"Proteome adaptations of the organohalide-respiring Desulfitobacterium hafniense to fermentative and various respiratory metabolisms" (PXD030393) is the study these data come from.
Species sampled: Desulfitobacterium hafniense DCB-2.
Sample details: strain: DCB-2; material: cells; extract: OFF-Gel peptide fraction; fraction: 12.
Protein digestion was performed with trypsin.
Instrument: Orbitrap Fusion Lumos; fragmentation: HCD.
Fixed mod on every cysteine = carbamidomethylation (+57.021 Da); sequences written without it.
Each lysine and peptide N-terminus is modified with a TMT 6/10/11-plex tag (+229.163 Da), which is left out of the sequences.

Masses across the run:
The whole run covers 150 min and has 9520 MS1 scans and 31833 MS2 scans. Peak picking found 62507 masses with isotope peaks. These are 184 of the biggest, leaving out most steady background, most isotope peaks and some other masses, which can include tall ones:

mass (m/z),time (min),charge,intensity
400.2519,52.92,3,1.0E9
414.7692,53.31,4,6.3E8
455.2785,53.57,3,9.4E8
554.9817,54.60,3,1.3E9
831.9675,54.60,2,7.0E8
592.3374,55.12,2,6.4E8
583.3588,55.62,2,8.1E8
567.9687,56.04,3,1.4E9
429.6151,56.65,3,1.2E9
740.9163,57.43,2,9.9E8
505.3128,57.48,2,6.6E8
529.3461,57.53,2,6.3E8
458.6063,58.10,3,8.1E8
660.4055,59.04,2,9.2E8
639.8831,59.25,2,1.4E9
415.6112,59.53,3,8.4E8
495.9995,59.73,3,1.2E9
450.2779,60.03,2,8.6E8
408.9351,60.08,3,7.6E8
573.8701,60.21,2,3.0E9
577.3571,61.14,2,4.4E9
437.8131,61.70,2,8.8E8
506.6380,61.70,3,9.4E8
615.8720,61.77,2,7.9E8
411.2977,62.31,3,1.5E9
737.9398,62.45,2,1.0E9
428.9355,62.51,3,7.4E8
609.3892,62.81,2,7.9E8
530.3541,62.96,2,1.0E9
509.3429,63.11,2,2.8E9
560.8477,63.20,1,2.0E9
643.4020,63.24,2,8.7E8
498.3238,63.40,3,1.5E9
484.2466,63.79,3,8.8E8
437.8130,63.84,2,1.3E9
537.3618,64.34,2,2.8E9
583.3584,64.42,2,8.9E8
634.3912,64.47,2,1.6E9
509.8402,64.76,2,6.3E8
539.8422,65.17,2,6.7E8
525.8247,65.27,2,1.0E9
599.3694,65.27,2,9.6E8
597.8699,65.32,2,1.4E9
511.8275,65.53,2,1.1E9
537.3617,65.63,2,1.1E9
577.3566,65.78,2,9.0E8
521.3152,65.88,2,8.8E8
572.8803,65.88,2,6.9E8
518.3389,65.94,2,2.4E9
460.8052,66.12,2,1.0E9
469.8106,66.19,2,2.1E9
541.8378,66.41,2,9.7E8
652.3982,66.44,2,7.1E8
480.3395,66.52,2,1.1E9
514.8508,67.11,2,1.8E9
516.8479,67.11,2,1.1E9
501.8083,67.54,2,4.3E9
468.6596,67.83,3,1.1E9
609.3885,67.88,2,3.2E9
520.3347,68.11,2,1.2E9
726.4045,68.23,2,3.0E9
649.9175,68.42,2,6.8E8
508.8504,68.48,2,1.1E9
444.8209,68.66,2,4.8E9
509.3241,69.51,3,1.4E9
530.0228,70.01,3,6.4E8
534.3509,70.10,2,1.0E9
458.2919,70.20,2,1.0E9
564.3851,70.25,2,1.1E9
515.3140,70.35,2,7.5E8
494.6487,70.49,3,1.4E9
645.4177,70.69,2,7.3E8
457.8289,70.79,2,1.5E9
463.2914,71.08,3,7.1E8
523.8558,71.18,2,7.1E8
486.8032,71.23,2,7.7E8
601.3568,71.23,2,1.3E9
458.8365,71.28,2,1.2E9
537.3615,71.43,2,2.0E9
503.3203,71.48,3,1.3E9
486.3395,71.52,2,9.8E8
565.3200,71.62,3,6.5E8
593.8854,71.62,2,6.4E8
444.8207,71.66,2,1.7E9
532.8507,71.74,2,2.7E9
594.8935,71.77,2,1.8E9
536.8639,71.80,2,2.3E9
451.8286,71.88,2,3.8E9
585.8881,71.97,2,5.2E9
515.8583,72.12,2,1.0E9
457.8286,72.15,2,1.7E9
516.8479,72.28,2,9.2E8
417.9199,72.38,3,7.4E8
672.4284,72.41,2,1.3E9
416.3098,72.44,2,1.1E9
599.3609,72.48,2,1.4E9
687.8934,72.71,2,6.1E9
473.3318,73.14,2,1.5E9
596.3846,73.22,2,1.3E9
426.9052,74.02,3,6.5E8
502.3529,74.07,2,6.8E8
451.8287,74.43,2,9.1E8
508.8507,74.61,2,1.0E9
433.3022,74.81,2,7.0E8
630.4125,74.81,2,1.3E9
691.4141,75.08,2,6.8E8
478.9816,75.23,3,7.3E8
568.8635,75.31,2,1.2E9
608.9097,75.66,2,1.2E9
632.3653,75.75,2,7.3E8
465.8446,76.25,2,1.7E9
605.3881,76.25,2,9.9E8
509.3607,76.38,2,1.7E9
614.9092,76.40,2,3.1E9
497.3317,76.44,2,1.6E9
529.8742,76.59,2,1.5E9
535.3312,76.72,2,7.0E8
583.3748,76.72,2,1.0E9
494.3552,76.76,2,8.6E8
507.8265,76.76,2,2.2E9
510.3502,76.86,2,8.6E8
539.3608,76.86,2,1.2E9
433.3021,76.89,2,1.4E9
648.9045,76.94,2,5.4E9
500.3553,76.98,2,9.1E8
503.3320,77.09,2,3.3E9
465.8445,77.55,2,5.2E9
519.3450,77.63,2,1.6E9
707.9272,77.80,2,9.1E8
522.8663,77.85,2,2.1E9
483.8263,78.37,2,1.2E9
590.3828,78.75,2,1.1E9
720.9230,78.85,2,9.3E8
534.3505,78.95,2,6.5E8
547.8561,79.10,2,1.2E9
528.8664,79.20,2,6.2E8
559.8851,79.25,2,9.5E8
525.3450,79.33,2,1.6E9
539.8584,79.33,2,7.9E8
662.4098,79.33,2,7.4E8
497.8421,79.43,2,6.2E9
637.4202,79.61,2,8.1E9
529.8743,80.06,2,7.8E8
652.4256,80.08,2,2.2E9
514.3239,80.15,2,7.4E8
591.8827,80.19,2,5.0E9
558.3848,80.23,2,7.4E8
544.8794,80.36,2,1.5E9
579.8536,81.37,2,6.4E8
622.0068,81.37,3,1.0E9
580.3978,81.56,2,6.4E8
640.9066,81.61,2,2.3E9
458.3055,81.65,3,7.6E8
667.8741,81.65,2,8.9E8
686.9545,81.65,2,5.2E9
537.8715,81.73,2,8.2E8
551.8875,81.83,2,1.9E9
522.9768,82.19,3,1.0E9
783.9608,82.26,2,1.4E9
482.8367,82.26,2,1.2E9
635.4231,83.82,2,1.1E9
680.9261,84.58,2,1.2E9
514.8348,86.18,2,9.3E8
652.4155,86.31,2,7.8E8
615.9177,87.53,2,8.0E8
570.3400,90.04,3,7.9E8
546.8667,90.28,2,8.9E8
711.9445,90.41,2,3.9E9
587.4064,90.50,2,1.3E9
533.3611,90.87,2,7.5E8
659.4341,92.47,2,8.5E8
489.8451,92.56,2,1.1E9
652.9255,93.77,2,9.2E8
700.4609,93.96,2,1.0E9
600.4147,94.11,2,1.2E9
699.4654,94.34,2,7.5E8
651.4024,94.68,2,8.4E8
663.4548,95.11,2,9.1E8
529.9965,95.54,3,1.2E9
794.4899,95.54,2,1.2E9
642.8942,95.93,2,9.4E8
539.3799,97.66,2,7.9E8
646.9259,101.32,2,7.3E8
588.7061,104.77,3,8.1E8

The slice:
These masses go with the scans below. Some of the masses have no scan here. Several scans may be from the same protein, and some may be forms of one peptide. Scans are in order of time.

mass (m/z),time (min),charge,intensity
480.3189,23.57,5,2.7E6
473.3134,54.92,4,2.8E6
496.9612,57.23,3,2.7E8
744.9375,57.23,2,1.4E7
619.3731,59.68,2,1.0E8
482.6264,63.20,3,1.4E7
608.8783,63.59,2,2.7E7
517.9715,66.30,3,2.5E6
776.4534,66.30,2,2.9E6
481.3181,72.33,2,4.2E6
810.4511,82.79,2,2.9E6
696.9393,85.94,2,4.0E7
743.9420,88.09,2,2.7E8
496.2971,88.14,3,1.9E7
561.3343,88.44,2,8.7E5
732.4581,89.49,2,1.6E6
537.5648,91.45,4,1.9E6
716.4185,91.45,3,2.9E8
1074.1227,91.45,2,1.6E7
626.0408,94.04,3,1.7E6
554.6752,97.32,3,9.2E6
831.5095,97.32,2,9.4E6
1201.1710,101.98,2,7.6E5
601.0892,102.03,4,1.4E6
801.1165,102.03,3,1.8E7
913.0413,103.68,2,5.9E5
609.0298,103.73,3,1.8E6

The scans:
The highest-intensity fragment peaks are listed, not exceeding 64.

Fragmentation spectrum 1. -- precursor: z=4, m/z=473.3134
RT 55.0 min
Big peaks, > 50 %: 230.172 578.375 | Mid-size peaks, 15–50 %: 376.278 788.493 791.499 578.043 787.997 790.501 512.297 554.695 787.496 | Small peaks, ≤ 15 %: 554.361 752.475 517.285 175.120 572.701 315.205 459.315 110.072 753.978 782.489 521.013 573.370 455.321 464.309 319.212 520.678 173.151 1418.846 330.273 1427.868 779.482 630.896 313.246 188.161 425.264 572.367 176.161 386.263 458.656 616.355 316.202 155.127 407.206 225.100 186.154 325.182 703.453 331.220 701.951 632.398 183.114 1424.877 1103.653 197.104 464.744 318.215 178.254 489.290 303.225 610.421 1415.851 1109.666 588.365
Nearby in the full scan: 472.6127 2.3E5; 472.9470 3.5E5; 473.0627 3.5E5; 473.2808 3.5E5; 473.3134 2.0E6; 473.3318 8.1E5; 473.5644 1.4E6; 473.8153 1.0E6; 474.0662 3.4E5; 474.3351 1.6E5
Fragment annotation:
376.278  y1 +K
458.656  y6 3+
520.678  y8 3+ +GE
331.220  b1 +T
517.285  b3 +GE
616.355  b4 +V
455.321  y2-H2O
303.225  a1
489.290  a3
230.172  whole tag
521.013  y8 3+ M+1
Rank 1: TGEVSKKPK (toss-up)
Protein: Extracellular ligand-binding receptor (Dhaf_4926, B8G0I4), if the peptide is right

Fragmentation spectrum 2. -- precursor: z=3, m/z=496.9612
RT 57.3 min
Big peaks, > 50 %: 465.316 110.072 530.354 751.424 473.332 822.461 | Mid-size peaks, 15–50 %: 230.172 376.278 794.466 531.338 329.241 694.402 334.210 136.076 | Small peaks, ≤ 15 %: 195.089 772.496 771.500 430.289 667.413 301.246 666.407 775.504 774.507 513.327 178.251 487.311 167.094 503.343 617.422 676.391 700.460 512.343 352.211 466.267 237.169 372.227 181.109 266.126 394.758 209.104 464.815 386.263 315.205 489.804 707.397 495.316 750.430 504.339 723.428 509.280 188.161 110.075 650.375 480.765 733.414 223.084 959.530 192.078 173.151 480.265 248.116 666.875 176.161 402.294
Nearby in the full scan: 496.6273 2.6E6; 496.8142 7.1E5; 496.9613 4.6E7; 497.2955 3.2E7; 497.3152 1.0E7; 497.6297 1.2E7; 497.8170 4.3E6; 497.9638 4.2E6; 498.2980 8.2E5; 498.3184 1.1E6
Fragment annotation:
376.278  y1 +K
473.332  y2 +P
237.169  y2 2+
530.354  y3 +G
667.413  y4 +H
334.210  y4 2+
329.241  b1 +V
430.289  b2 +T
531.338  b3 +T
694.402  b4 +Y
751.424  b5 +G
822.461  b6 +A
959.530  b7 +H
480.265  b7 2+
512.343  y3-H2O
513.327  b3-H2O
676.391  b4-H2O
733.414  b5-H2O
301.246  a1
402.294  a2
503.343  a3
666.407  a4
723.428  a5
794.466  a6
167.094  internal-HG-CO
181.109  internal-AH-CO
195.089  internal-HG
209.104  internal-AH
266.126  internal-GAH
110.072  imm. H
136.076  imm. Y
230.172  whole tag
480.765  b7 2+ M+1
Rank 1: VTTYGAHGPK (near certain)
Protein: 4Fe-4S ferredoxin-type domain-containing protein (Dhaf_2910, B8FYL0)

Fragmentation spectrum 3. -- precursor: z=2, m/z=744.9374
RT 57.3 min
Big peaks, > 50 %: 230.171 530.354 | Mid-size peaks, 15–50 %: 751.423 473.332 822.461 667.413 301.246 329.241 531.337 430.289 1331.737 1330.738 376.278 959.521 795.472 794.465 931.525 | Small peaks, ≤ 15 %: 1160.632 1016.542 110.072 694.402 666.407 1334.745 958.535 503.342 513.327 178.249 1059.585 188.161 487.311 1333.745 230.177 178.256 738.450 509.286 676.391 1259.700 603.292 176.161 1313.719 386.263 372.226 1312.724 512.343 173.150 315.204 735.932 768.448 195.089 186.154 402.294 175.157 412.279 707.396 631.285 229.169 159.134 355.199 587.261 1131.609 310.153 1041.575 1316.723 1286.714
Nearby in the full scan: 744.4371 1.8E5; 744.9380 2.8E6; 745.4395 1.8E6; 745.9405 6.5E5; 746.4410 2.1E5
Same neutral mass as scan 2, in a different charge state and at about the same time. The peaks in common include scan 2's b4, b5, b6, b7, y1, y2, y3 and y4.
Fragment annotation:
376.278  y1 +K
473.332  y2 +P
530.354  y3 +G
667.413  y4 +H
738.450  y5 +A
795.472  y6 +G
958.535  y7 +Y
1059.585  y8 +T
1160.632  y9 +T
329.241  b1 +V
430.289  b2 +T
531.337  b3 +T
694.402  b4 +Y
751.423  b5 +G
822.461  b6 +A
959.521  b7 +H
1016.542  b8 +G
512.343  y3-H2O
1041.575  y8-H2O
412.279  b2-H2O
513.327  b3-H2O
676.391  b4-H2O
301.246  a1
402.294  a2
503.342  a3
666.407  a4
794.465  a6
931.525  a7
735.932  precursor-H2O 2+
195.089  internal-HG
110.072  imm. H
230.171  whole tag
Rank 1: VTTYGAHGPK (near certain)
Protein: 4Fe-4S ferredoxin-type domain-containing protein (Dhaf_2910, B8FYL0)

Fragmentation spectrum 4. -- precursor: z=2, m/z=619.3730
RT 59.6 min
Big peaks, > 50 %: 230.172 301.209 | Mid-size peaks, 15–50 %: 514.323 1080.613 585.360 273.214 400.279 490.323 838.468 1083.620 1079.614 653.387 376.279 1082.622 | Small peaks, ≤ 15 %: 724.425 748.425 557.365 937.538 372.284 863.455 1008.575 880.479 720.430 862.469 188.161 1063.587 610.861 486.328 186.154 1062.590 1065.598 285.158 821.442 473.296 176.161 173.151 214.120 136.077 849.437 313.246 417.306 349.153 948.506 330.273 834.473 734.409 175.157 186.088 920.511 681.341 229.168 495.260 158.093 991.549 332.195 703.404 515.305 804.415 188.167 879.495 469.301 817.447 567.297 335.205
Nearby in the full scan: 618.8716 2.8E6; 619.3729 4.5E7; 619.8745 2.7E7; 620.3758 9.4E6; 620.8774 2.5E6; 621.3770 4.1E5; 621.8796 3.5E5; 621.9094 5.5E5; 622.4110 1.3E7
Fragment annotation:
376.279  y1 +K
490.323  y2 +N
653.387  y3 +Y
724.425  y4 +A
838.468  y5 +N
937.538  y6 +V
301.209  b1 +A
400.279  b2 +V
514.323  b3 +N
585.360  b4 +A
748.425  b5 +Y
862.469  b6 +N
473.296  y2-NH3
821.442  y5-NH3
920.511  y6-NH3
273.214  a1
372.284  a2
486.328  a3
557.365  a4
720.430  a5
834.473  a6
610.861  precursor-NH3 2+
158.093  internal-NA-CO
186.088  internal-NA
214.120  internal-VN
285.158  internal-VNA
349.153  internal-NAY
136.077  imm. Y
230.172  whole tag
Rank 1: AVNAYNK (near certain)
Protein: Extracellular ligand-binding receptor (Dhaf_4926, B8G0I4)

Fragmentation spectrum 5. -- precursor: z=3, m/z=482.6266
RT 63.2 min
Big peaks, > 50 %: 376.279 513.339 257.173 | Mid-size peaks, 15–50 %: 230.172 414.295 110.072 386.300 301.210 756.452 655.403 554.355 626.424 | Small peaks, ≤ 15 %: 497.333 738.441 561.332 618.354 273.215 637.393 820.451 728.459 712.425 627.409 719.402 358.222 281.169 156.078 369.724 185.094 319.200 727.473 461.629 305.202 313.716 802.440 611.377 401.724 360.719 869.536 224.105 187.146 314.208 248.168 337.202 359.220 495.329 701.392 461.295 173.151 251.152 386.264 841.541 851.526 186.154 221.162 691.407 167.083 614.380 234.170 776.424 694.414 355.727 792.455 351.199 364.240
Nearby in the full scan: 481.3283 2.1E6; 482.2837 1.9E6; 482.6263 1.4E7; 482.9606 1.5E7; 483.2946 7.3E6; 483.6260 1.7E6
Fragment annotation:
376.279  y1 +K
513.339  y2 +H
257.173  y2 2+
626.424  y3 +L
313.716  y3 2+
727.473  y4 +T
364.240  y4 2+
301.210  b1 +A
414.295  b2 +I
561.332  b3 +M[Oxidation]
618.354  b4 +G
719.402  b5 +T
820.451  b6 +T
495.329  y2-H2O
305.202  y3-NH3 2+
355.727  y4-NH3 2+
497.333  b3-CH4SO
554.355  b4-CH4SO
655.403  b5-CH4SO
701.392  b5-H2O
756.452  b6-CH4SO
802.440  b6-H2O
869.536  b7-CH4SO
273.215  a1
386.300  a2
691.407  a5
792.455  a6
461.295  precursor-CH4SO 3+
251.152  internal-LH
110.072  imm. H
230.172  whole tag
461.629  precursor-CH4SO 3+ M+1
Rank 1: AIM[Oxidation]GTTLHK (near certain)
Protein: Probable membrane transporter protein (Dhaf_3160, B8G1D0)

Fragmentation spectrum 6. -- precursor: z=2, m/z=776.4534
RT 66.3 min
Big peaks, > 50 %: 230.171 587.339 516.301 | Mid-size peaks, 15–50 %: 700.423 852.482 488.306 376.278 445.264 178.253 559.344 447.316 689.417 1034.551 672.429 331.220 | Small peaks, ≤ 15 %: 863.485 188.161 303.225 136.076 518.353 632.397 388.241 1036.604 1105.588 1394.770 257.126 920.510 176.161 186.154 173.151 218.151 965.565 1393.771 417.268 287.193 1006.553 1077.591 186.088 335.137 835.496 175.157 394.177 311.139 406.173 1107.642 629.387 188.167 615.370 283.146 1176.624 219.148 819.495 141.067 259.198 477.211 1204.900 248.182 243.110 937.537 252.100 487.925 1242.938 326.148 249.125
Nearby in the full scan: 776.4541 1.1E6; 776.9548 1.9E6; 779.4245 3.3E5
Fragment annotation:
376.278  y1 +K
447.316  y2 +A
518.353  y3 +A
632.397  y4 +N
689.417  y5 +G
852.482  y6 +Y
965.565  y7 +I
1036.604  y8 +A
1107.642  y9 +A
331.220  b1 +T
388.241  b2 +G
445.264  b3 +G
516.301  b4 +A
587.339  b5 +A
700.423  b6 +I
863.485  b7 +Y
920.510  b8 +G
1034.551  b9 +N
1105.588  b10 +A
1176.624  b11 +A
615.370  y4-NH3
303.225  a1
417.268  a3
488.306  a4
559.344  a5
672.429  a6
835.496  a7
1006.553  a9
1077.591  a10
186.088  internal-NA
243.110  internal-GNA
257.126  internal-NAA
335.137  internal-YGN
406.173  internal-YGNA
136.076  imm. Y
230.171  whole tag
Rank 1: TGGAAIYGNAAK (near certain)
Protein: Extracellular ligand-binding receptor (Dhaf_4926, B8G0I4)

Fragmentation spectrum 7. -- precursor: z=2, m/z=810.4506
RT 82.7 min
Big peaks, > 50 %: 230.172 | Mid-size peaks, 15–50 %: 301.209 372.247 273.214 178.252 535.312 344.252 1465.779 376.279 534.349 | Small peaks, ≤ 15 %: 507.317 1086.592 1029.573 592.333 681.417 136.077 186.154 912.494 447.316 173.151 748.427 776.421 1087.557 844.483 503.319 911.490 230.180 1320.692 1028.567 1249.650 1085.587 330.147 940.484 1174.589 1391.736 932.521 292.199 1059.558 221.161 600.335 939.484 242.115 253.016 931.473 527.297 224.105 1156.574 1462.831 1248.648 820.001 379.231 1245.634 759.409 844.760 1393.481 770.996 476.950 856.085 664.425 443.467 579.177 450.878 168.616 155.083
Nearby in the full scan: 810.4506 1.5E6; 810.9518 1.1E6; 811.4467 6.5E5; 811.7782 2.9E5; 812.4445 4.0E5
Fragment annotation:
376.279  y1 +K
447.316  y2 +A
534.349  y3 +S
681.417  y4 +F
844.483  y5 +Y
1028.567  y7 +PS
1085.587  y8 +G
1248.648  y9 +Y
301.209  b1 +A
372.247  b2 +A
535.312  b3 +Y
592.333  b4 +G
776.421  b6 +PS
939.484  b7 +Y
273.214  a1
344.252  a2
507.317  a3
748.427  a6
911.490  a7
155.083  internal-GP
224.105  internal-GPS-H2O
242.115  internal-GPS
136.077  imm. Y
230.172  whole tag
Rank 1: AAYGPSYFSAK (near certain)
Protein: Probable membrane transporter protein (Dhaf_3160, B8G1D0)

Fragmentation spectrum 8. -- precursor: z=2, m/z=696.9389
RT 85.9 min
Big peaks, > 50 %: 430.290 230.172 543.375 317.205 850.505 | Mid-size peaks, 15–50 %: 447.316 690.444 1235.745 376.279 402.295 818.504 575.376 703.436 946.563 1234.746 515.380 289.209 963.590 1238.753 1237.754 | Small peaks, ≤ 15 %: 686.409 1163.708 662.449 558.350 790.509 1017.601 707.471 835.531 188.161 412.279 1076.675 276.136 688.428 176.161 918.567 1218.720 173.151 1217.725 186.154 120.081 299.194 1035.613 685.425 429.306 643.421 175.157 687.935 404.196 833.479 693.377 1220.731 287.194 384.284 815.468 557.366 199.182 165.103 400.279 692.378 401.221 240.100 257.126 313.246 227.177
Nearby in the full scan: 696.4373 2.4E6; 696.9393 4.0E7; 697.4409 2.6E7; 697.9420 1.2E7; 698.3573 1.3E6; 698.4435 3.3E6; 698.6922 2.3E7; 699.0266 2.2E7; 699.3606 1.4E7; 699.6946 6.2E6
Fragment annotation:
376.279  y1 +K
447.316  y2 +A
575.376  y3 +Q
703.436  y4 +Q
850.505  y5 +F
963.590  y6 +I
1076.675  y7 +L
317.205  b1 +S
430.290  b2 +L
543.375  b3 +I
690.444  b4 +F
818.504  b5 +Q
946.563  b6 +Q
1017.601  b7 +A
429.306  y2-H2O
557.366  y3-H2O
558.350  y3-NH3
685.425  y4-H2O
686.409  y4-NH3
833.479  y5-NH3
412.279  b2-H2O
289.209  a1
402.295  a2
515.380  a3
662.449  a4
790.509  a5
918.567  a6
687.935  precursor-H2O 2+
688.428  precursor-NH3 2+
199.182  internal-LI-CO
227.177  internal-LI
257.126  internal-QQ
276.136  internal-FQ
404.196  internal-FQQ
120.081  imm. F
230.172  whole tag
Rank 1: SLIFQQAK (near certain)
Protein: Extracellular ligand-binding receptor (Dhaf_4926, B8G0I4)

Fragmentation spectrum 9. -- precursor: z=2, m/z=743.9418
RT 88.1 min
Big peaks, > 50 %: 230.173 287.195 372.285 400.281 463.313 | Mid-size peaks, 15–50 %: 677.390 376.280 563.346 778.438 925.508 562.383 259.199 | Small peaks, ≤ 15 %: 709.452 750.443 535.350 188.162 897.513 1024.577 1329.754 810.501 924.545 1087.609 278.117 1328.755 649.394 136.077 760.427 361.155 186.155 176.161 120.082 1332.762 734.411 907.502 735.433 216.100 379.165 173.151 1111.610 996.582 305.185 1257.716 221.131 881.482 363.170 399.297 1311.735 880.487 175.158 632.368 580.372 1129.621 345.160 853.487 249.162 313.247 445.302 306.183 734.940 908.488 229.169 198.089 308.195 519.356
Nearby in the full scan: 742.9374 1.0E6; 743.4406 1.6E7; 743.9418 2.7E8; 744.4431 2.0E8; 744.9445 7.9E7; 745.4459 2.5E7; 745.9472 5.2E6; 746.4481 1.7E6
Fragment annotation:
376.280  y1 +K
463.313  y2 +S
562.383  y3 +V
709.452  y4 +F
810.501  y5 +T
924.545  y6 +N
1087.609  y7 +Y
287.195  b1 +G
400.281  b2 +I
563.346  b3 +Y
677.390  b4 +N
778.438  b5 +T
925.508  b6 +F
1024.577  b7 +V
1111.610  b8 +S
445.302  y2-H2O
760.427  b5-H2O
907.502  b6-H2O
908.488  b6-NH3
259.199  a1
372.285  a2
535.350  a3
649.394  a4
750.443  a5
897.513  a6
996.582  a7
734.940  precursor-H2O 2+
735.433  precursor-NH3 2+
198.089  internal-NT-H2O
216.100  internal-NT
278.117  internal-YN
345.160  internal-NTF-H2O
361.155  internal-YNT-H2O
363.170  internal-NTF
379.165  internal-YNT
120.082  imm. F
136.077  imm. Y
230.173  whole tag
Rank 1: GIYNTFVSK (near certain)
Protein: Extracellular ligand-binding receptor (Dhaf_4926, B8G0I4)

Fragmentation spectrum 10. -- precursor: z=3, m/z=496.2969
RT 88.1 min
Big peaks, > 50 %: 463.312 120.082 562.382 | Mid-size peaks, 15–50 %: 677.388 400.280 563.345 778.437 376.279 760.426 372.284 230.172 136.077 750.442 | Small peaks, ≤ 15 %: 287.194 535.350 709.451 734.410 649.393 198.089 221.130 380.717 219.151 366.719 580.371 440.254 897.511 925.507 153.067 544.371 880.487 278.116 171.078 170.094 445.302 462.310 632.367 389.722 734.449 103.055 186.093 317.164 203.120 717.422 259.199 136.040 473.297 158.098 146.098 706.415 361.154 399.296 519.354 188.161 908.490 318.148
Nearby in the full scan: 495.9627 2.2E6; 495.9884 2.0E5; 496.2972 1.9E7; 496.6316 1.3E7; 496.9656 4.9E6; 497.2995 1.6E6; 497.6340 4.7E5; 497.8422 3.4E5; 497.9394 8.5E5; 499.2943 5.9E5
The same neutral mass as scan 9, in a different charge state and at about the same time. Shared peaks include scan 9's b3, b4, b5, b6, y1, y2, y3 and y4.
Fragment annotation:
376.279  y1 +K
463.312  y2 +S
562.382  y3 +V
709.451  y4 +F
287.194  b1 +G
400.280  b2 +I
563.345  b3 +Y
677.388  b4 +N
778.437  b5 +T
925.507  b6 +F
445.302  y2-H2O
544.371  y3-H2O
760.426  b5-H2O
259.199  a1
372.284  a2
535.350  a3
649.393  a4
750.442  a5
897.511  a6
278.116  internal-YN
120.082  imm. F
136.077  imm. Y
230.172  whole tag
Rank 1: GIYNTFVSK (near certain)
Protein: Extracellular ligand-binding receptor (Dhaf_4926, B8G0I4)

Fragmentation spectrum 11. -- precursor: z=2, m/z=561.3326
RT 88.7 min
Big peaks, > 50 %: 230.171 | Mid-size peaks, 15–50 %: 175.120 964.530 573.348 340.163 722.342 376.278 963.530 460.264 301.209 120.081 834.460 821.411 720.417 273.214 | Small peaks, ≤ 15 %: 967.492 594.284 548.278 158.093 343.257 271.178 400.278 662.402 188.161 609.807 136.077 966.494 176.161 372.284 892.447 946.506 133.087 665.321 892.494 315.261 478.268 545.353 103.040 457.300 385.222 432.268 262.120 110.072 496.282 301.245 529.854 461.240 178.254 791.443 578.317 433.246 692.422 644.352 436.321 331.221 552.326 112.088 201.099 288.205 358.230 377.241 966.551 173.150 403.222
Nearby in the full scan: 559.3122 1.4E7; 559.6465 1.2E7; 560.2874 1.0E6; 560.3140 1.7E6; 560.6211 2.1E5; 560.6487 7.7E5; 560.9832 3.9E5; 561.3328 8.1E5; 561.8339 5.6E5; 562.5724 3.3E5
Fragment annotation:
175.120  y1 +R
288.205  y2 +L
662.402  y5 +LFN
791.443  y6 +E
331.221  b1 +T
460.264  b2 +E
573.348  b3 +L
720.417  b4 +F
834.460  b5 +N
158.093  y1-NH3
271.178  y2-NH3
385.222  y3-NH3
432.268  a2
545.353  a3
692.422  a4
552.326  precursor-H2O 2+
112.088  imm. R-NH3
120.081  imm. F
230.171  whole tag
Rank 1: TELFNLR (near certain)
Protein: Large ribosomal subunit protein uL29 (rpmC, B8G1X4)

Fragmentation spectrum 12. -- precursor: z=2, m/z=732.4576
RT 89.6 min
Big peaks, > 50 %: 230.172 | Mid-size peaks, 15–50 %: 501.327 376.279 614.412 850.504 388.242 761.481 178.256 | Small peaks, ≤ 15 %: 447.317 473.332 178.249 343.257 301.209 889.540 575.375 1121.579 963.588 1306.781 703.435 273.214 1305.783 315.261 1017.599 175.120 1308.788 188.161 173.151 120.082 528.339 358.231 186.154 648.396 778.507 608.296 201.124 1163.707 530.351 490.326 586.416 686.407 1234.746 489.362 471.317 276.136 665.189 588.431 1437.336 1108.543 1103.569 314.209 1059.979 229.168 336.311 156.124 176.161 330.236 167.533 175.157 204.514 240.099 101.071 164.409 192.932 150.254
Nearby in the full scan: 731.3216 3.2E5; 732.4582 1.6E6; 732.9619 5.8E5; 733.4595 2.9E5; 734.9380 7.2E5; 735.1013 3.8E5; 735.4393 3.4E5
Relative to scan 8, the neutral mass is about 71.04 Da heavier. Shared peaks include scan 8's y1, y2, y3, y4, y5 and y6. Moved by the same mass: that scan's b1 to 388.242 (b2 here), b2 to 501.327 (b3 here), b3 to 614.412 (b4 here), b4 to 761.481 (b5 here), b5 to 889.540 (b6 here).
Fragment annotation:
376.279  y1 +K
447.317  y2 +A
575.375  y3 +Q
703.435  y4 +Q
850.504  y5 +F
963.588  y6 +I
1163.707  y8 +SL
301.209  b1 +A
388.242  b2 +S
501.327  b3 +L
614.412  b4 +I
761.481  b5 +F
889.540  b6 +Q
1017.599  b7 +Q
686.407  y4-NH3
273.214  a1
473.332  a3
586.416  a4
201.124  internal-SL
276.136  internal-FQ
314.209  internal-SLI
101.071  imm. Q
120.082  imm. F
230.172  whole tag
Rank 1: ASLIFQQAK (near certain)
Protein: Extracellular ligand-binding receptor (Dhaf_4926, B8G0I4)

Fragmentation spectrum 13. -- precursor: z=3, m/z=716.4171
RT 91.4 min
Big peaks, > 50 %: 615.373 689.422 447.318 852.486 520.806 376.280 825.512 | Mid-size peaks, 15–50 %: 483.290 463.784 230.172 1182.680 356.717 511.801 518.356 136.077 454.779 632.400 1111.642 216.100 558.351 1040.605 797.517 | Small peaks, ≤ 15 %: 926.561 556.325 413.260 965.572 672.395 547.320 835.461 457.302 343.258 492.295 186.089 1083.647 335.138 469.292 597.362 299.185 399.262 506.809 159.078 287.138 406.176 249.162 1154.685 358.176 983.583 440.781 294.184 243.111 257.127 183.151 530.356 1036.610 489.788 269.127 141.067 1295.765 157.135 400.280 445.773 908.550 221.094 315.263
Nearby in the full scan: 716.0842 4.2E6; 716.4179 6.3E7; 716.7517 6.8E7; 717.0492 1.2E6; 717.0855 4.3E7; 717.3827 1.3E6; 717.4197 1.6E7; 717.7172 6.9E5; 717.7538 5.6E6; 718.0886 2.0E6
Compared with scan 6, this peptide measures about 595.34 Da heavier. Recurring here: scan 6's y1, y2, y3, y4, y5, y6, y7 and y8. Moved by the same mass: that scan's b1 to 926.561 (b8 here), b2 to 983.583 (b9 here), b3 to 1040.605 (b10 here), b4 to 1111.642 (b11 here), b5 to 1182.680 (b12 here).
Fragment annotation:
376.280  y1 +K
447.318  y2 +A
518.356  y3 +A
632.400  y4 +N
689.422  y5 +G
852.486  y6 +Y
965.572  y7 +I
483.290  y7 2+
1036.610  y8 +A
343.258  b1 +I
400.280  b2 +G
457.302  b3 +G
558.351  b4 +T
615.373  b5 +G
825.512  b7 +PL
926.561  b8 +T
983.583  b9 +G
1040.605  b10 +G
1111.642  b11 +A
1182.680  b12 +A
1295.765  b13 +I
672.395  y5-NH3
835.461  y6-NH3
597.362  b5-H2O
908.550  b8-H2O
315.263  a1
530.356  a4
797.517  a7
1083.647  a11
1154.685  a12
141.067  internal-GT-H2O
159.078  internal-GT
186.089  internal-NA
216.100  internal-GGT
221.094  internal-YG
243.111  internal-GNA
257.127  internal-NAA
287.138  internal-TGGA
335.138  internal-YGN
406.176  internal-YGNA
136.077  imm. Y
230.172  whole tag
Rank 1: IGGTGPLTGGAAIYGNAAK (near certain)
Protein: Extracellular ligand-binding receptor (Dhaf_4926, B8G0I4)

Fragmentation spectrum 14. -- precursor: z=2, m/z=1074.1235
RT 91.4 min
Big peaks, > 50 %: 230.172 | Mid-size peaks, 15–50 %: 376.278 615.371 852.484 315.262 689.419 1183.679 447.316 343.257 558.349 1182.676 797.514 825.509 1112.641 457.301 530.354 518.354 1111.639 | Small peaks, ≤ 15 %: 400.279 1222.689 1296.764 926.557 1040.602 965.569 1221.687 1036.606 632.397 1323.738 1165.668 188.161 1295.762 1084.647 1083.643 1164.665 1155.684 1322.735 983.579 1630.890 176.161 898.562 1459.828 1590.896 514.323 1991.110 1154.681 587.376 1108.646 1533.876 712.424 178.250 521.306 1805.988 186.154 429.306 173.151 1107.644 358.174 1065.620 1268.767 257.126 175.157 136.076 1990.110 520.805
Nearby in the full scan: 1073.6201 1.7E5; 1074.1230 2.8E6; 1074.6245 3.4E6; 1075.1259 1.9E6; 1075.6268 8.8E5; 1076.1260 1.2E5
The same neutral mass as scan 13, in a different charge state and at about the same time. Recurring here: scan 13's y1, y2, y3, y4, y5, y6, y7 and y8.
Fragment annotation:
376.278  y1 +K
447.316  y2 +A
518.354  y3 +A
632.397  y4 +N
689.419  y5 +G
852.484  y6 +Y
965.569  y7 +I
1036.606  y8 +A
1107.644  y9 +A
1164.665  y10 +G
1221.687  y11 +G
1322.735  y12 +T
343.257  b1 +I
400.279  b2 +G
457.301  b3 +G
558.349  b4 +T
615.371  b5 +G
712.424  b6 +P
825.509  b7 +L
926.557  b8 +T
983.579  b9 +G
1040.602  b10 +G
1111.639  b11 +A
1182.676  b12 +A
1295.762  b13 +I
315.262  a1
429.306  a3
530.354  a4
587.376  a5
797.514  a7
898.562  a8
1083.643  a11
1154.681  a12
257.126  internal-NAA
136.076  imm. Y
230.172  whole tag
1084.647  a11 M+1
1108.646  y9 M+1
1112.641  b11 M+1
1155.684  a12 M+1
1165.668  y10 M+1
1183.679  b12 M+1
1222.689  y11 M+1
1323.738  y12 M+1
Rank 1: IGGTGPLTGGAAIYGNAAK (near certain)
Protein: Extracellular ligand-binding receptor (Dhaf_4926, B8G0I4)

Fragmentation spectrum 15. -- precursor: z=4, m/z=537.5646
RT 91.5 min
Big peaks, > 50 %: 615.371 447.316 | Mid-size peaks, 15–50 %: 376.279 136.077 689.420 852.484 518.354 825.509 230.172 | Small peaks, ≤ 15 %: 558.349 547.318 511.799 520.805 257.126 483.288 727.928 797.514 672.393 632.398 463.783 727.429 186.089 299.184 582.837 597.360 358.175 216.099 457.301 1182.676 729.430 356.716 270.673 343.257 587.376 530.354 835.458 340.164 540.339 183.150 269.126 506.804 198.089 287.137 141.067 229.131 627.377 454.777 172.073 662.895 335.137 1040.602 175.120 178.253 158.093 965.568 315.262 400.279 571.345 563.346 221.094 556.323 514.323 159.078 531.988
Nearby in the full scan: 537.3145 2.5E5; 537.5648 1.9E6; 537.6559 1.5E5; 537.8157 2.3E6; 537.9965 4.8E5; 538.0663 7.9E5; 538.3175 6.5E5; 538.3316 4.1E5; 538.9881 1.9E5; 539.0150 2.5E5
The same neutral mass as scan 13, in a different charge state and at about the same time. Recurring here: scan 13's y1, y2, y3, y4, y5, y6, y7 and y7 2+.
Fragment annotation:
376.279  y1 +K
447.316  y2 +A
518.354  y3 +A
632.398  y4 +N
689.420  y5 +G
852.484  y6 +Y
965.568  y7 +I
483.288  y7 2+
582.837  y10 2+ +GAA
343.257  b1 +I
400.279  b2 +G
457.301  b3 +G
558.349  b4 +T
615.371  b5 +G
825.509  b7 +PL
1040.602  b10 +TGG
1182.676  b12 +AA
672.393  y5-NH3
835.458  y6-NH3
540.339  b4-H2O
597.360  b5-H2O
315.262  a1
530.354  a4
587.376  a5
797.514  a7
141.067  internal-GT-H2O
158.093  internal-NA-CO
159.078  internal-GT
172.073  internal-GN
186.089  internal-NA
198.089  internal-GGT-H2O
216.099  internal-GGT
221.094  internal-YG
257.126  internal-NAA
287.137  internal-TGGA
335.137  internal-YGN
136.077  imm. Y
230.172  whole tag
Rank 1: IGGTGPLTGGAAIYGNAAK (near certain)
Protein: Extracellular ligand-binding receptor (Dhaf_4926, B8G0I4)

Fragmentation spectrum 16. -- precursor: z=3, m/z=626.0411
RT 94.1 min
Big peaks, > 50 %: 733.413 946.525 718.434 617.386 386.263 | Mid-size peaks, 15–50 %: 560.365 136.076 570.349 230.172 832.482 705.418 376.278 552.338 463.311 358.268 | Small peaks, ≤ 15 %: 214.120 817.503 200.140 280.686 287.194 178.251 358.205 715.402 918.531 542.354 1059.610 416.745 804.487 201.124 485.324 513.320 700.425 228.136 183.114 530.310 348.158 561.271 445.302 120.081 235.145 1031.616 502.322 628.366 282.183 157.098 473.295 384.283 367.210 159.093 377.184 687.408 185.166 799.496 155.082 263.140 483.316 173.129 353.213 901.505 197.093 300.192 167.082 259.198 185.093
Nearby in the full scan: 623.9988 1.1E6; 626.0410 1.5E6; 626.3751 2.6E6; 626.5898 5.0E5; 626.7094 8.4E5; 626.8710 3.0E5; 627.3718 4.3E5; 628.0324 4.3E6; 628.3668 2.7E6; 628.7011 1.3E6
Fragment annotation:
376.278  y1 +K
463.311  y2 +S
560.365  y3 +P
280.686  y3 2+
617.386  y4 +G
718.434  y5 +T
817.503  y6 +V
287.194  b1 +G
386.263  b2 +V
483.316  b3 +P
570.349  b4 +S
733.413  b5 +Y
832.482  b6 +V
946.525  b7 +N
1059.610  b8 +I
445.302  y2-H2O
542.354  y3-H2O
300.192  y4-H2O 2+
700.425  y5-H2O
799.496  y6-H2O
552.338  b4-H2O
715.402  b5-H2O
259.198  a1
358.268  a2
705.418  a5
804.487  a6
918.531  a7
1031.616  a8
155.082  internal-GP
157.098  internal-PS-CO
167.082  internal-PS-H2O
173.129  internal-VT-CO
183.114  internal-VT-H2O
185.093  internal-PS
200.140  internal-NI-CO
201.124  internal-VT
214.120  internal-VN
228.136  internal-NI
235.145  internal-YV-CO
263.140  internal-YV
348.158  internal-PSY
377.184  internal-YVN
561.271  internal-PSYVN
136.076  imm. Y
230.172  whole tag
Rank 1: GVPSYVNIVTGPSK (near certain)
Protein: 4Fe-4S ferredoxin-type domain-containing protein (Dhaf_2910, B8FYL0)

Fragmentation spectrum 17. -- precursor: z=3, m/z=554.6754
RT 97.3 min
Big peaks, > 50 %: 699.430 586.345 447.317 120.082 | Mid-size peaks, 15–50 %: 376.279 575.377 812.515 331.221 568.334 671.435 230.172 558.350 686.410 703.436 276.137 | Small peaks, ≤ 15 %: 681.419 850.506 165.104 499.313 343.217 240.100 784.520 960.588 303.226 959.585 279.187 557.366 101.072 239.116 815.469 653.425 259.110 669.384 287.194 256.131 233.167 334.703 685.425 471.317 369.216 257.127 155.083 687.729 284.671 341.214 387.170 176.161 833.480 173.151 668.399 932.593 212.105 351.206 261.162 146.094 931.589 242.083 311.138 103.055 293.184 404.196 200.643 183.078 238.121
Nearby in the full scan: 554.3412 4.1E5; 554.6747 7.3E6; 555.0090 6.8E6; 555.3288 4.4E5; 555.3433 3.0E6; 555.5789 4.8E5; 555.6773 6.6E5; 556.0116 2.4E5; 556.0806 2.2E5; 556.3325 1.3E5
Relative to scan 12, the neutral mass is about 198.10 Da heavier. The peaks in common include that scan's y1, y2, y3, y4 and y5. Shifted by that mass: that scan's b1 to 499.313 (b3 here), b2 to 586.345 (b4 here), b3 to 699.430 (b5 here), b4 to 812.515 (b6 here), b5 to 959.585 (b7 here).
Fragment annotation:
376.279  y1 +K
447.317  y2 +A
575.377  y3 +Q
703.436  y4 +Q
850.506  y5 +F
331.221  b1 +T
499.313  b3 +PA
586.345  b4 +S
699.430  b5 +L
812.515  b6 +I
959.585  b7 +F
557.366  y3-H2O
558.350  y3-NH3
685.425  y4-H2O
686.410  y4-NH3
833.480  y5-NH3
568.334  b4-H2O
681.419  b5-H2O
303.226  a1
471.317  a3
671.435  a5
784.520  a6
931.589  a7
233.167  internal-IF-CO
238.121  internal-PAS-H2O
256.131  internal-PAS
257.127  internal-QQ
261.162  internal-IF
276.137  internal-FQ
369.216  internal-PASL
404.196  internal-FQQ
101.072  imm. Q
120.082  imm. F
230.172  whole tag
932.593  a7 M+1
960.588  b7 M+1
Rank 1: TPASLIFQQAK (near certain)
Protein: Extracellular ligand-binding receptor (Dhaf_4926, B8G0I4)

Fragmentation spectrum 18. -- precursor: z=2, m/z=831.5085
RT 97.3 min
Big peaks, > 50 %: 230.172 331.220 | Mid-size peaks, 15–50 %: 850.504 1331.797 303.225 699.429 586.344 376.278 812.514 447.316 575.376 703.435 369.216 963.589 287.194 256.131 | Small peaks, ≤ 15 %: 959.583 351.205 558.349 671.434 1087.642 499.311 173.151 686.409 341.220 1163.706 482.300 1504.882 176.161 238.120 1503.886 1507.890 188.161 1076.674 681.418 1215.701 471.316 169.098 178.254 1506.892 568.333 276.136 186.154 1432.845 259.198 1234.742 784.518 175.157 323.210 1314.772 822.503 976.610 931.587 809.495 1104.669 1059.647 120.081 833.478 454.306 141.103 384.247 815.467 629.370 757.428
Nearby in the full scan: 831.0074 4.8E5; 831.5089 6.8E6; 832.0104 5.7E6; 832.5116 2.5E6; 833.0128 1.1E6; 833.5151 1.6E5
The same neutral mass as scan 17, at another charge and at about the same time. The peaks in common include scan 17's b5, b6, b7, y1, y2, y3, y4 and y5.
Fragment annotation:
376.278  y1 +K
447.316  y2 +A
575.376  y3 +Q
703.435  y4 +Q
850.504  y5 +F
963.589  y6 +I
482.300  y6 2+
1076.674  y7 +L
1163.706  y8 +S
1234.742  y9 +A
1331.797  y10 +P
331.220  b1 +T
499.311  b3 +PA
586.344  b4 +S
699.429  b5 +L
812.514  b6 +I
959.583  b7 +F
1087.642  b8 +Q
1215.701  b9 +Q
558.349  y3-NH3
686.409  y4-NH3
833.478  y5-NH3
1059.647  y7-NH3
1314.772  y10-NH3
568.333  b4-H2O
681.418  b5-H2O
303.225  a1
471.316  a3
671.434  a5
784.518  a6
931.587  a7
822.503  precursor-H2O 2+
141.103  internal-PA-CO
169.098  internal-PA
238.120  internal-PAS-H2O
256.131  internal-PAS
276.136  internal-FQ
369.216  internal-PASL
629.370  internal-PASLIF
120.081  imm. F
230.172  whole tag
Rank 1: TPASLIFQQAK (near certain)
Protein: Extracellular ligand-binding receptor (Dhaf_4926, B8G0I4)

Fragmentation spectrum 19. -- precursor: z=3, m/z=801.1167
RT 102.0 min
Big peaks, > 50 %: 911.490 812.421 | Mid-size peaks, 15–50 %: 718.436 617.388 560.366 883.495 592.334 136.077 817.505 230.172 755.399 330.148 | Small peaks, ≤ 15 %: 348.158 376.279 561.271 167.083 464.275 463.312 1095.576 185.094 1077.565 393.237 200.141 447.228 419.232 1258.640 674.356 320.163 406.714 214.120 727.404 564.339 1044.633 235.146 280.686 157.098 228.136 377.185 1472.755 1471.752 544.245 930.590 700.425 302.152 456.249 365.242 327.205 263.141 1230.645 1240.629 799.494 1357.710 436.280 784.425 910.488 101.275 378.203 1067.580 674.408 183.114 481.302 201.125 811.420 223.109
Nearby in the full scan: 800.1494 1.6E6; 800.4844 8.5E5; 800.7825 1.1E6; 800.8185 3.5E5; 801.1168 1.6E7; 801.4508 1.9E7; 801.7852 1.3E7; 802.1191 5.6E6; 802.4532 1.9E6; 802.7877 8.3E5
Against scan 16, the neutral mass is about 525.23 Da heavier. Recurring here: scan 16's y1, y2, y3, y3 2+, y4, y5 and y6. Moved by the same mass: scan 16's b1 to 812.421 (b5 here), b2 to 911.490 (b6 here), b4 to 1095.576 (b8 here), b5 to 1258.640 (b9 here), b6 to 1357.710 (b10 here).
Fragment annotation:
376.279  y1 +K
463.312  y2 +S
560.366  y3 +P
280.686  y3 2+
617.388  y4 +G
718.436  y5 +T
817.505  y6 +V
930.590  y7 +I
1044.633  y8 +N
393.237  b1 +Y
464.275  b2 +A
592.334  b3 +Q
755.399  b4 +Y
812.421  b5 +G
911.490  b6 +V
1095.576  b8 +PS
1258.640  b9 +Y
1357.710  b10 +V
1471.752  b11 +N
700.425  y5-H2O
799.494  y6-H2O
1077.565  b8-H2O
1240.629  b9-H2O
365.242  a1
436.280  a2
564.339  a3
727.404  a4
784.425  a5
883.495  a6
1067.580  a8
1230.645  a9
157.098  internal-GV
167.083  internal-PS-H2O
183.114  internal-VT-H2O
185.094  internal-PS
200.141  internal-NI-CO
201.125  internal-VT
214.120  internal-VN
228.136  internal-NI
235.146  internal-YV-CO
263.141  internal-YV
320.163  internal-YGV
327.205  internal-VNI
330.148  internal-PSY-H2O
348.158  internal-PSY
377.185  internal-YVN
447.228  internal-VPSY
561.271  internal-PSYVN
674.356  internal-PSYVNI
136.077  imm. Y
230.172  whole tag
1472.755  b11 M+1
Rank 1: YAQYGVPSYVNIVTGPSK (near certain)
Protein: 4Fe-4S ferredoxin-type domain-containing protein (Dhaf_2910, B8FYL0)

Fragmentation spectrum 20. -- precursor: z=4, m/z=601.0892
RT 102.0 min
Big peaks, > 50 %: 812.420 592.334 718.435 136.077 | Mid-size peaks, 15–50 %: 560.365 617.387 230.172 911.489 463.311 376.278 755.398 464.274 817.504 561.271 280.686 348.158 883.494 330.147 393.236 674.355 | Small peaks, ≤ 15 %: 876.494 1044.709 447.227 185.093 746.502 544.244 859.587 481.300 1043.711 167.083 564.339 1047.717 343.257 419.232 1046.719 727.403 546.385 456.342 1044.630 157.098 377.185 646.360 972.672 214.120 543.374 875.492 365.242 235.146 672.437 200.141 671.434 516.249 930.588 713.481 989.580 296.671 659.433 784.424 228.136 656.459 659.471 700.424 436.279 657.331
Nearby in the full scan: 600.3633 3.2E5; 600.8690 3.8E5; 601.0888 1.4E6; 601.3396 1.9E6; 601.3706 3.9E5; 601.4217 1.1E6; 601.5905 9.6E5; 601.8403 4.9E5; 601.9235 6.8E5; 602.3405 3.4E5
The same neutral mass as scan 19, in a different charge state and at about the same time. Recurring here: scan 19's y2, y3, y3 2+, y4, y5, y6, y7 and y8.
Fragment annotation:
376.278  y1 +K
463.311  y2 +S
560.365  y3 +P
280.686  y3 2+
617.387  y4 +G
718.435  y5 +T
817.504  y6 +V
930.588  y7 +I
1044.630  y8 +N
393.236  b1 +Y
464.274  b2 +A
592.334  b3 +Q
755.398  b4 +Y
812.420  b5 +G
911.489  b6 +V
700.424  y5-H2O
365.242  a1
436.279  a2
564.339  a3
727.403  a4
784.424  a5
883.494  a6
157.098  internal-GV
167.083  internal-PS-H2O
185.093  internal-PS
200.141  internal-NI-CO
214.120  internal-VN
228.136  internal-NI
330.147  internal-PSY-H2O
348.158  internal-PSY
377.185  internal-YVN
447.227  internal-VPSY
561.271  internal-PSYVN
674.355  internal-PSYVNI
136.077  imm. Y
230.172  whole tag
Rank 1: YAQYGVPSYVNIVTGPSK (near certain)
Protein: 4Fe-4S ferredoxin-type domain-containing protein (Dhaf_2910, B8FYL0)
Likely also present: LISLGIK [z=2] - b2 456.342, b3 543.374, y3 546.385, b4 656.459, y4 659.471, b5 713.481, y5 746.502, y6 859.587

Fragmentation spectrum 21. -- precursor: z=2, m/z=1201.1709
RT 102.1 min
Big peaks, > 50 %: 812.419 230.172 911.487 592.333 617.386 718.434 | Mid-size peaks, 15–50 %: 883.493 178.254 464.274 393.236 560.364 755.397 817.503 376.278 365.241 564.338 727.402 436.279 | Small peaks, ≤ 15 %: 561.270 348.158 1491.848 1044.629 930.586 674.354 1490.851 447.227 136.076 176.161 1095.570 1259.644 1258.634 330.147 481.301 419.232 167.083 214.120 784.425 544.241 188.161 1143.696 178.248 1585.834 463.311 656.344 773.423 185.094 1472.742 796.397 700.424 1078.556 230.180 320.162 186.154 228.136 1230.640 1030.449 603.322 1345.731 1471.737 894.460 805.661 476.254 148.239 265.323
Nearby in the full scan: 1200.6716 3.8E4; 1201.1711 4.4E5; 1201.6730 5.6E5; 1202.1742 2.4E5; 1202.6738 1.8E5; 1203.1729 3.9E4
Same neutral mass as scan 20, at another charge and at about the same time. The peaks in common include that scan's y1, y2, y3, y4, y5, y6, y7 and y8.
Fragment annotation:
376.278  y1 +K
463.311  y2 +S
560.364  y3 +P
617.386  y4 +G
718.434  y5 +T
817.503  y6 +V
930.586  y7 +I
1044.629  y8 +N
1143.696  y9 +V
1490.851  y12 +PSY
393.236  b1 +Y
464.274  b2 +A
592.333  b3 +Q
755.397  b4 +Y
812.419  b5 +G
911.487  b6 +V
1095.570  b8 +PS
1258.634  b9 +Y
700.424  y5-H2O
894.460  b6-NH3
1078.556  b8-NH3
365.241  a1
436.279  a2
564.338  a3
727.402  a4
784.425  a5
883.493  a6
1230.640  a9
167.083  internal-PS-H2O
185.094  internal-PS
214.120  internal-VN
228.136  internal-NI
320.162  internal-YGV
330.147  internal-PSY-H2O
348.158  internal-PSY
447.227  internal-VPSY
561.270  internal-PSYVN
674.354  internal-PSYVNI
136.076  imm. Y
230.172  whole tag
1259.644  b9 M+1
1491.848  y12 M+1
Rank 1: YAQYGVPSYVNIVTGPSK (near certain)
Protein: 4Fe-4S ferredoxin-type domain-containing protein (Dhaf_2910, B8FYL0)

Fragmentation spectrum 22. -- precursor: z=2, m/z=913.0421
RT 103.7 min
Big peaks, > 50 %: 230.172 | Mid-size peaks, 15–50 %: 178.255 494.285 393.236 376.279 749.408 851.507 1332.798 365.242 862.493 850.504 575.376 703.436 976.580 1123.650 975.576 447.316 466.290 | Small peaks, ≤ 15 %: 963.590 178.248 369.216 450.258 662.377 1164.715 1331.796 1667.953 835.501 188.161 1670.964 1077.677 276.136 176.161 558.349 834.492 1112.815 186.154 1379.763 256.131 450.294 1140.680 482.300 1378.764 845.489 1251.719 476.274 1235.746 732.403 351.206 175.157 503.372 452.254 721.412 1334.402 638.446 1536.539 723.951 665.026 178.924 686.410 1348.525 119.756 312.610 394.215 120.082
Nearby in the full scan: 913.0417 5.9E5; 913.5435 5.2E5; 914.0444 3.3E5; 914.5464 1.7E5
Against scan 17, this peptide measures about 163.07 Da heavier. Shared peaks include that scan's y1, y2, y3, y4 and y5. Moved by the same mass: scan 17's b1 to 494.285 (b2 here), b3 to 662.377 (b4 here), b4 to 749.408 (b5 here), b5 to 862.493 (b6 here), b6 to 975.576 (b7 here).
Fragment annotation:
376.279  y1 +K
447.316  y2 +A
575.376  y3 +Q
703.436  y4 +Q
850.504  y5 +F
963.590  y6 +I
482.300  y6 2+
1331.796  y10
393.236  b1 +Y
494.285  b2 +T
662.377  b4 +PA
749.408  b5 +S
862.493  b6 +L
975.576  b7 +I
1378.764  b10 +FQQ
558.349  y3-NH3
686.410  y4-NH3
476.274  b2-H2O
365.242  a1
466.290  a2
721.412  a5
256.131  internal-PAS
276.136  internal-FQ
369.216  internal-PASL
120.082  imm. F
230.172  whole tag
976.580  b7 M+1
1379.763  b10 M+1
Rank 1: YTPASLIFQQAK (near certain)
Protein: Extracellular ligand-binding receptor (Dhaf_4926, B8G0I4)

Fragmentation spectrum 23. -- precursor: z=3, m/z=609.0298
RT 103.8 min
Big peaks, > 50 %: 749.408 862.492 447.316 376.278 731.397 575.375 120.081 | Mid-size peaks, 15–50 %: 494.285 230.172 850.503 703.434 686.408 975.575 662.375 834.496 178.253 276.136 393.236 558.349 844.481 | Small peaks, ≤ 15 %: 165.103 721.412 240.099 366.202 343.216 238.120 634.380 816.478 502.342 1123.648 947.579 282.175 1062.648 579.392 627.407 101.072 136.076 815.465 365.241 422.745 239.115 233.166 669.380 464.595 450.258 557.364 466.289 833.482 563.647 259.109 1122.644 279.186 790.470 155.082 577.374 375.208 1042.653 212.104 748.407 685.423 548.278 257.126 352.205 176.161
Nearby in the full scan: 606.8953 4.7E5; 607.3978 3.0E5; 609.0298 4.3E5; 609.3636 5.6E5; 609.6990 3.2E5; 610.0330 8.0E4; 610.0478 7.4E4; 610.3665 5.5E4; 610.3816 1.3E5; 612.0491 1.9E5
Same neutral mass as scan 22, at another charge and at about the same time. Shared peaks include that scan's b5, b6, b7, y1, y2, y3, y4 and y5.
Fragment annotation:
376.278  y1 +K
447.316  y2 +A
575.375  y3 +Q
703.434  y4 +Q
850.503  y5 +F
393.236  b1 +Y
494.285  b2 +T
662.375  b4 +PA
749.408  b5 +S
862.492  b6 +L
975.575  b7 +I
1122.644  b8 +F
557.364  y3-H2O
558.349  y3-NH3
685.423  y4-H2O
686.408  y4-NH3
833.482  y5-NH3
731.397  b5-H2O
844.481  b6-H2O
365.241  a1
466.289  a2
634.380  a4
721.412  a5
834.496  a6
947.579  a7
257.126  internal-QQ
276.136  internal-FQ
101.072  imm. Q
120.081  imm. F
136.076  imm. Y
230.172  whole tag
Rank 1: YTPASLIFQQAK (near certain)
Protein: Extracellular ligand-binding receptor (Dhaf_4926, B8G0I4)

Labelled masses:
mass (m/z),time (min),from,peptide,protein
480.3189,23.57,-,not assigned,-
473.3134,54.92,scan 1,TGEVSKKPK (only a guess),"Extracellular ligand-binding receptor (B8G0I4), if the peptide is right"
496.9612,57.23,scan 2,VTTYGAHGPK,4Fe-4S ferredoxin-type domain-containing protein (B8FYL0)
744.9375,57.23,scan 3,VTTYGAHGPK,4Fe-4S ferredoxin-type domain-containing protein (B8FYL0)
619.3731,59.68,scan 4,AVNAYNK,Extracellular ligand-binding receptor (B8G0I4)
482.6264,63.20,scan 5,AIM[Oxidation]GTTLHK,Probable membrane transporter protein (B8G1D0)
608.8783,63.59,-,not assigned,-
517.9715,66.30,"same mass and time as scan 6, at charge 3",TGGAAIYGNAAK,Extracellular ligand-binding receptor (B8G0I4)
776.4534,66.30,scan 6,TGGAAIYGNAAK,Extracellular ligand-binding receptor (B8G0I4)
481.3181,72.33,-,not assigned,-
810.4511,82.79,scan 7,AAYGPSYFSAK,Probable membrane transporter protein (B8G1D0)
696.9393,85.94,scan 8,SLIFQQAK,Extracellular ligand-binding receptor (B8G0I4)
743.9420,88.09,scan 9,GIYNTFVSK,Extracellular ligand-binding receptor (B8G0I4)
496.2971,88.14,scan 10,GIYNTFVSK,Extracellular ligand-binding receptor (B8G0I4)
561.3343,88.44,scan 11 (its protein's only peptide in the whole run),TELFNLR,rpmC (rests on one peptide)
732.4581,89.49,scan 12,ASLIFQQAK,Extracellular ligand-binding receptor (B8G0I4)
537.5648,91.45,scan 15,IGGTGPLTGGAAIYGNAAK,Extracellular ligand-binding receptor (B8G0I4)
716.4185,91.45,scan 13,IGGTGPLTGGAAIYGNAAK,Extracellular ligand-binding receptor (B8G0I4)
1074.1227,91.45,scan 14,IGGTGPLTGGAAIYGNAAK,Extracellular ligand-binding receptor (B8G0I4)
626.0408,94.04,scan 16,GVPSYVNIVTGPSK,4Fe-4S ferredoxin-type domain-containing protein (B8FYL0)
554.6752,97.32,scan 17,TPASLIFQQAK,Extracellular ligand-binding receptor (B8G0I4)
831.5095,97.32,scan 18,TPASLIFQQAK,Extracellular ligand-binding receptor (B8G0I4)
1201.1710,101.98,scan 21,YAQYGVPSYVNIVTGPSK,4Fe-4S ferredoxin-type domain-containing protein (B8FYL0)
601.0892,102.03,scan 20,YAQYGVPSYVNIVTGPSK,4Fe-4S ferredoxin-type domain-containing protein (B8FYL0)
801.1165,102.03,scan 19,YAQYGVPSYVNIVTGPSK,4Fe-4S ferredoxin-type domain-containing protein (B8FYL0)
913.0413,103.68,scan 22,YTPASLIFQQAK,Extracellular ligand-binding receptor (B8G0I4)
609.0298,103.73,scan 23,YTPASLIFQQAK,Extracellular ligand-binding receptor (B8G0I4)

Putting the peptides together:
- Scans 2, 3, 16, 19, 20 and 21: 3 peptides of 4Fe-4S ferredoxin-type domain-containing protein (Dhaf_2910, B8FYL0). These scans cover residues 257-274 and 281-290 of its 400 residues.
- Scans 4, 6, 8, 9, 10, 12, 13, 14, 15, 17, 18, 22 and 23: 8 peptides of Extracellular ligand-binding receptor (Dhaf_4926, B8G0I4). These scans cover residues 49-67, 99-105, 194-202 and 245-256 of its 396 residues. Scan 1 may belong here too.
- Scans 5 and 7: 2 peptides of Probable membrane transporter protein (Dhaf_3160, B8G1D0). These scans cover residues 63-73 and 126-134 of its 443 residues.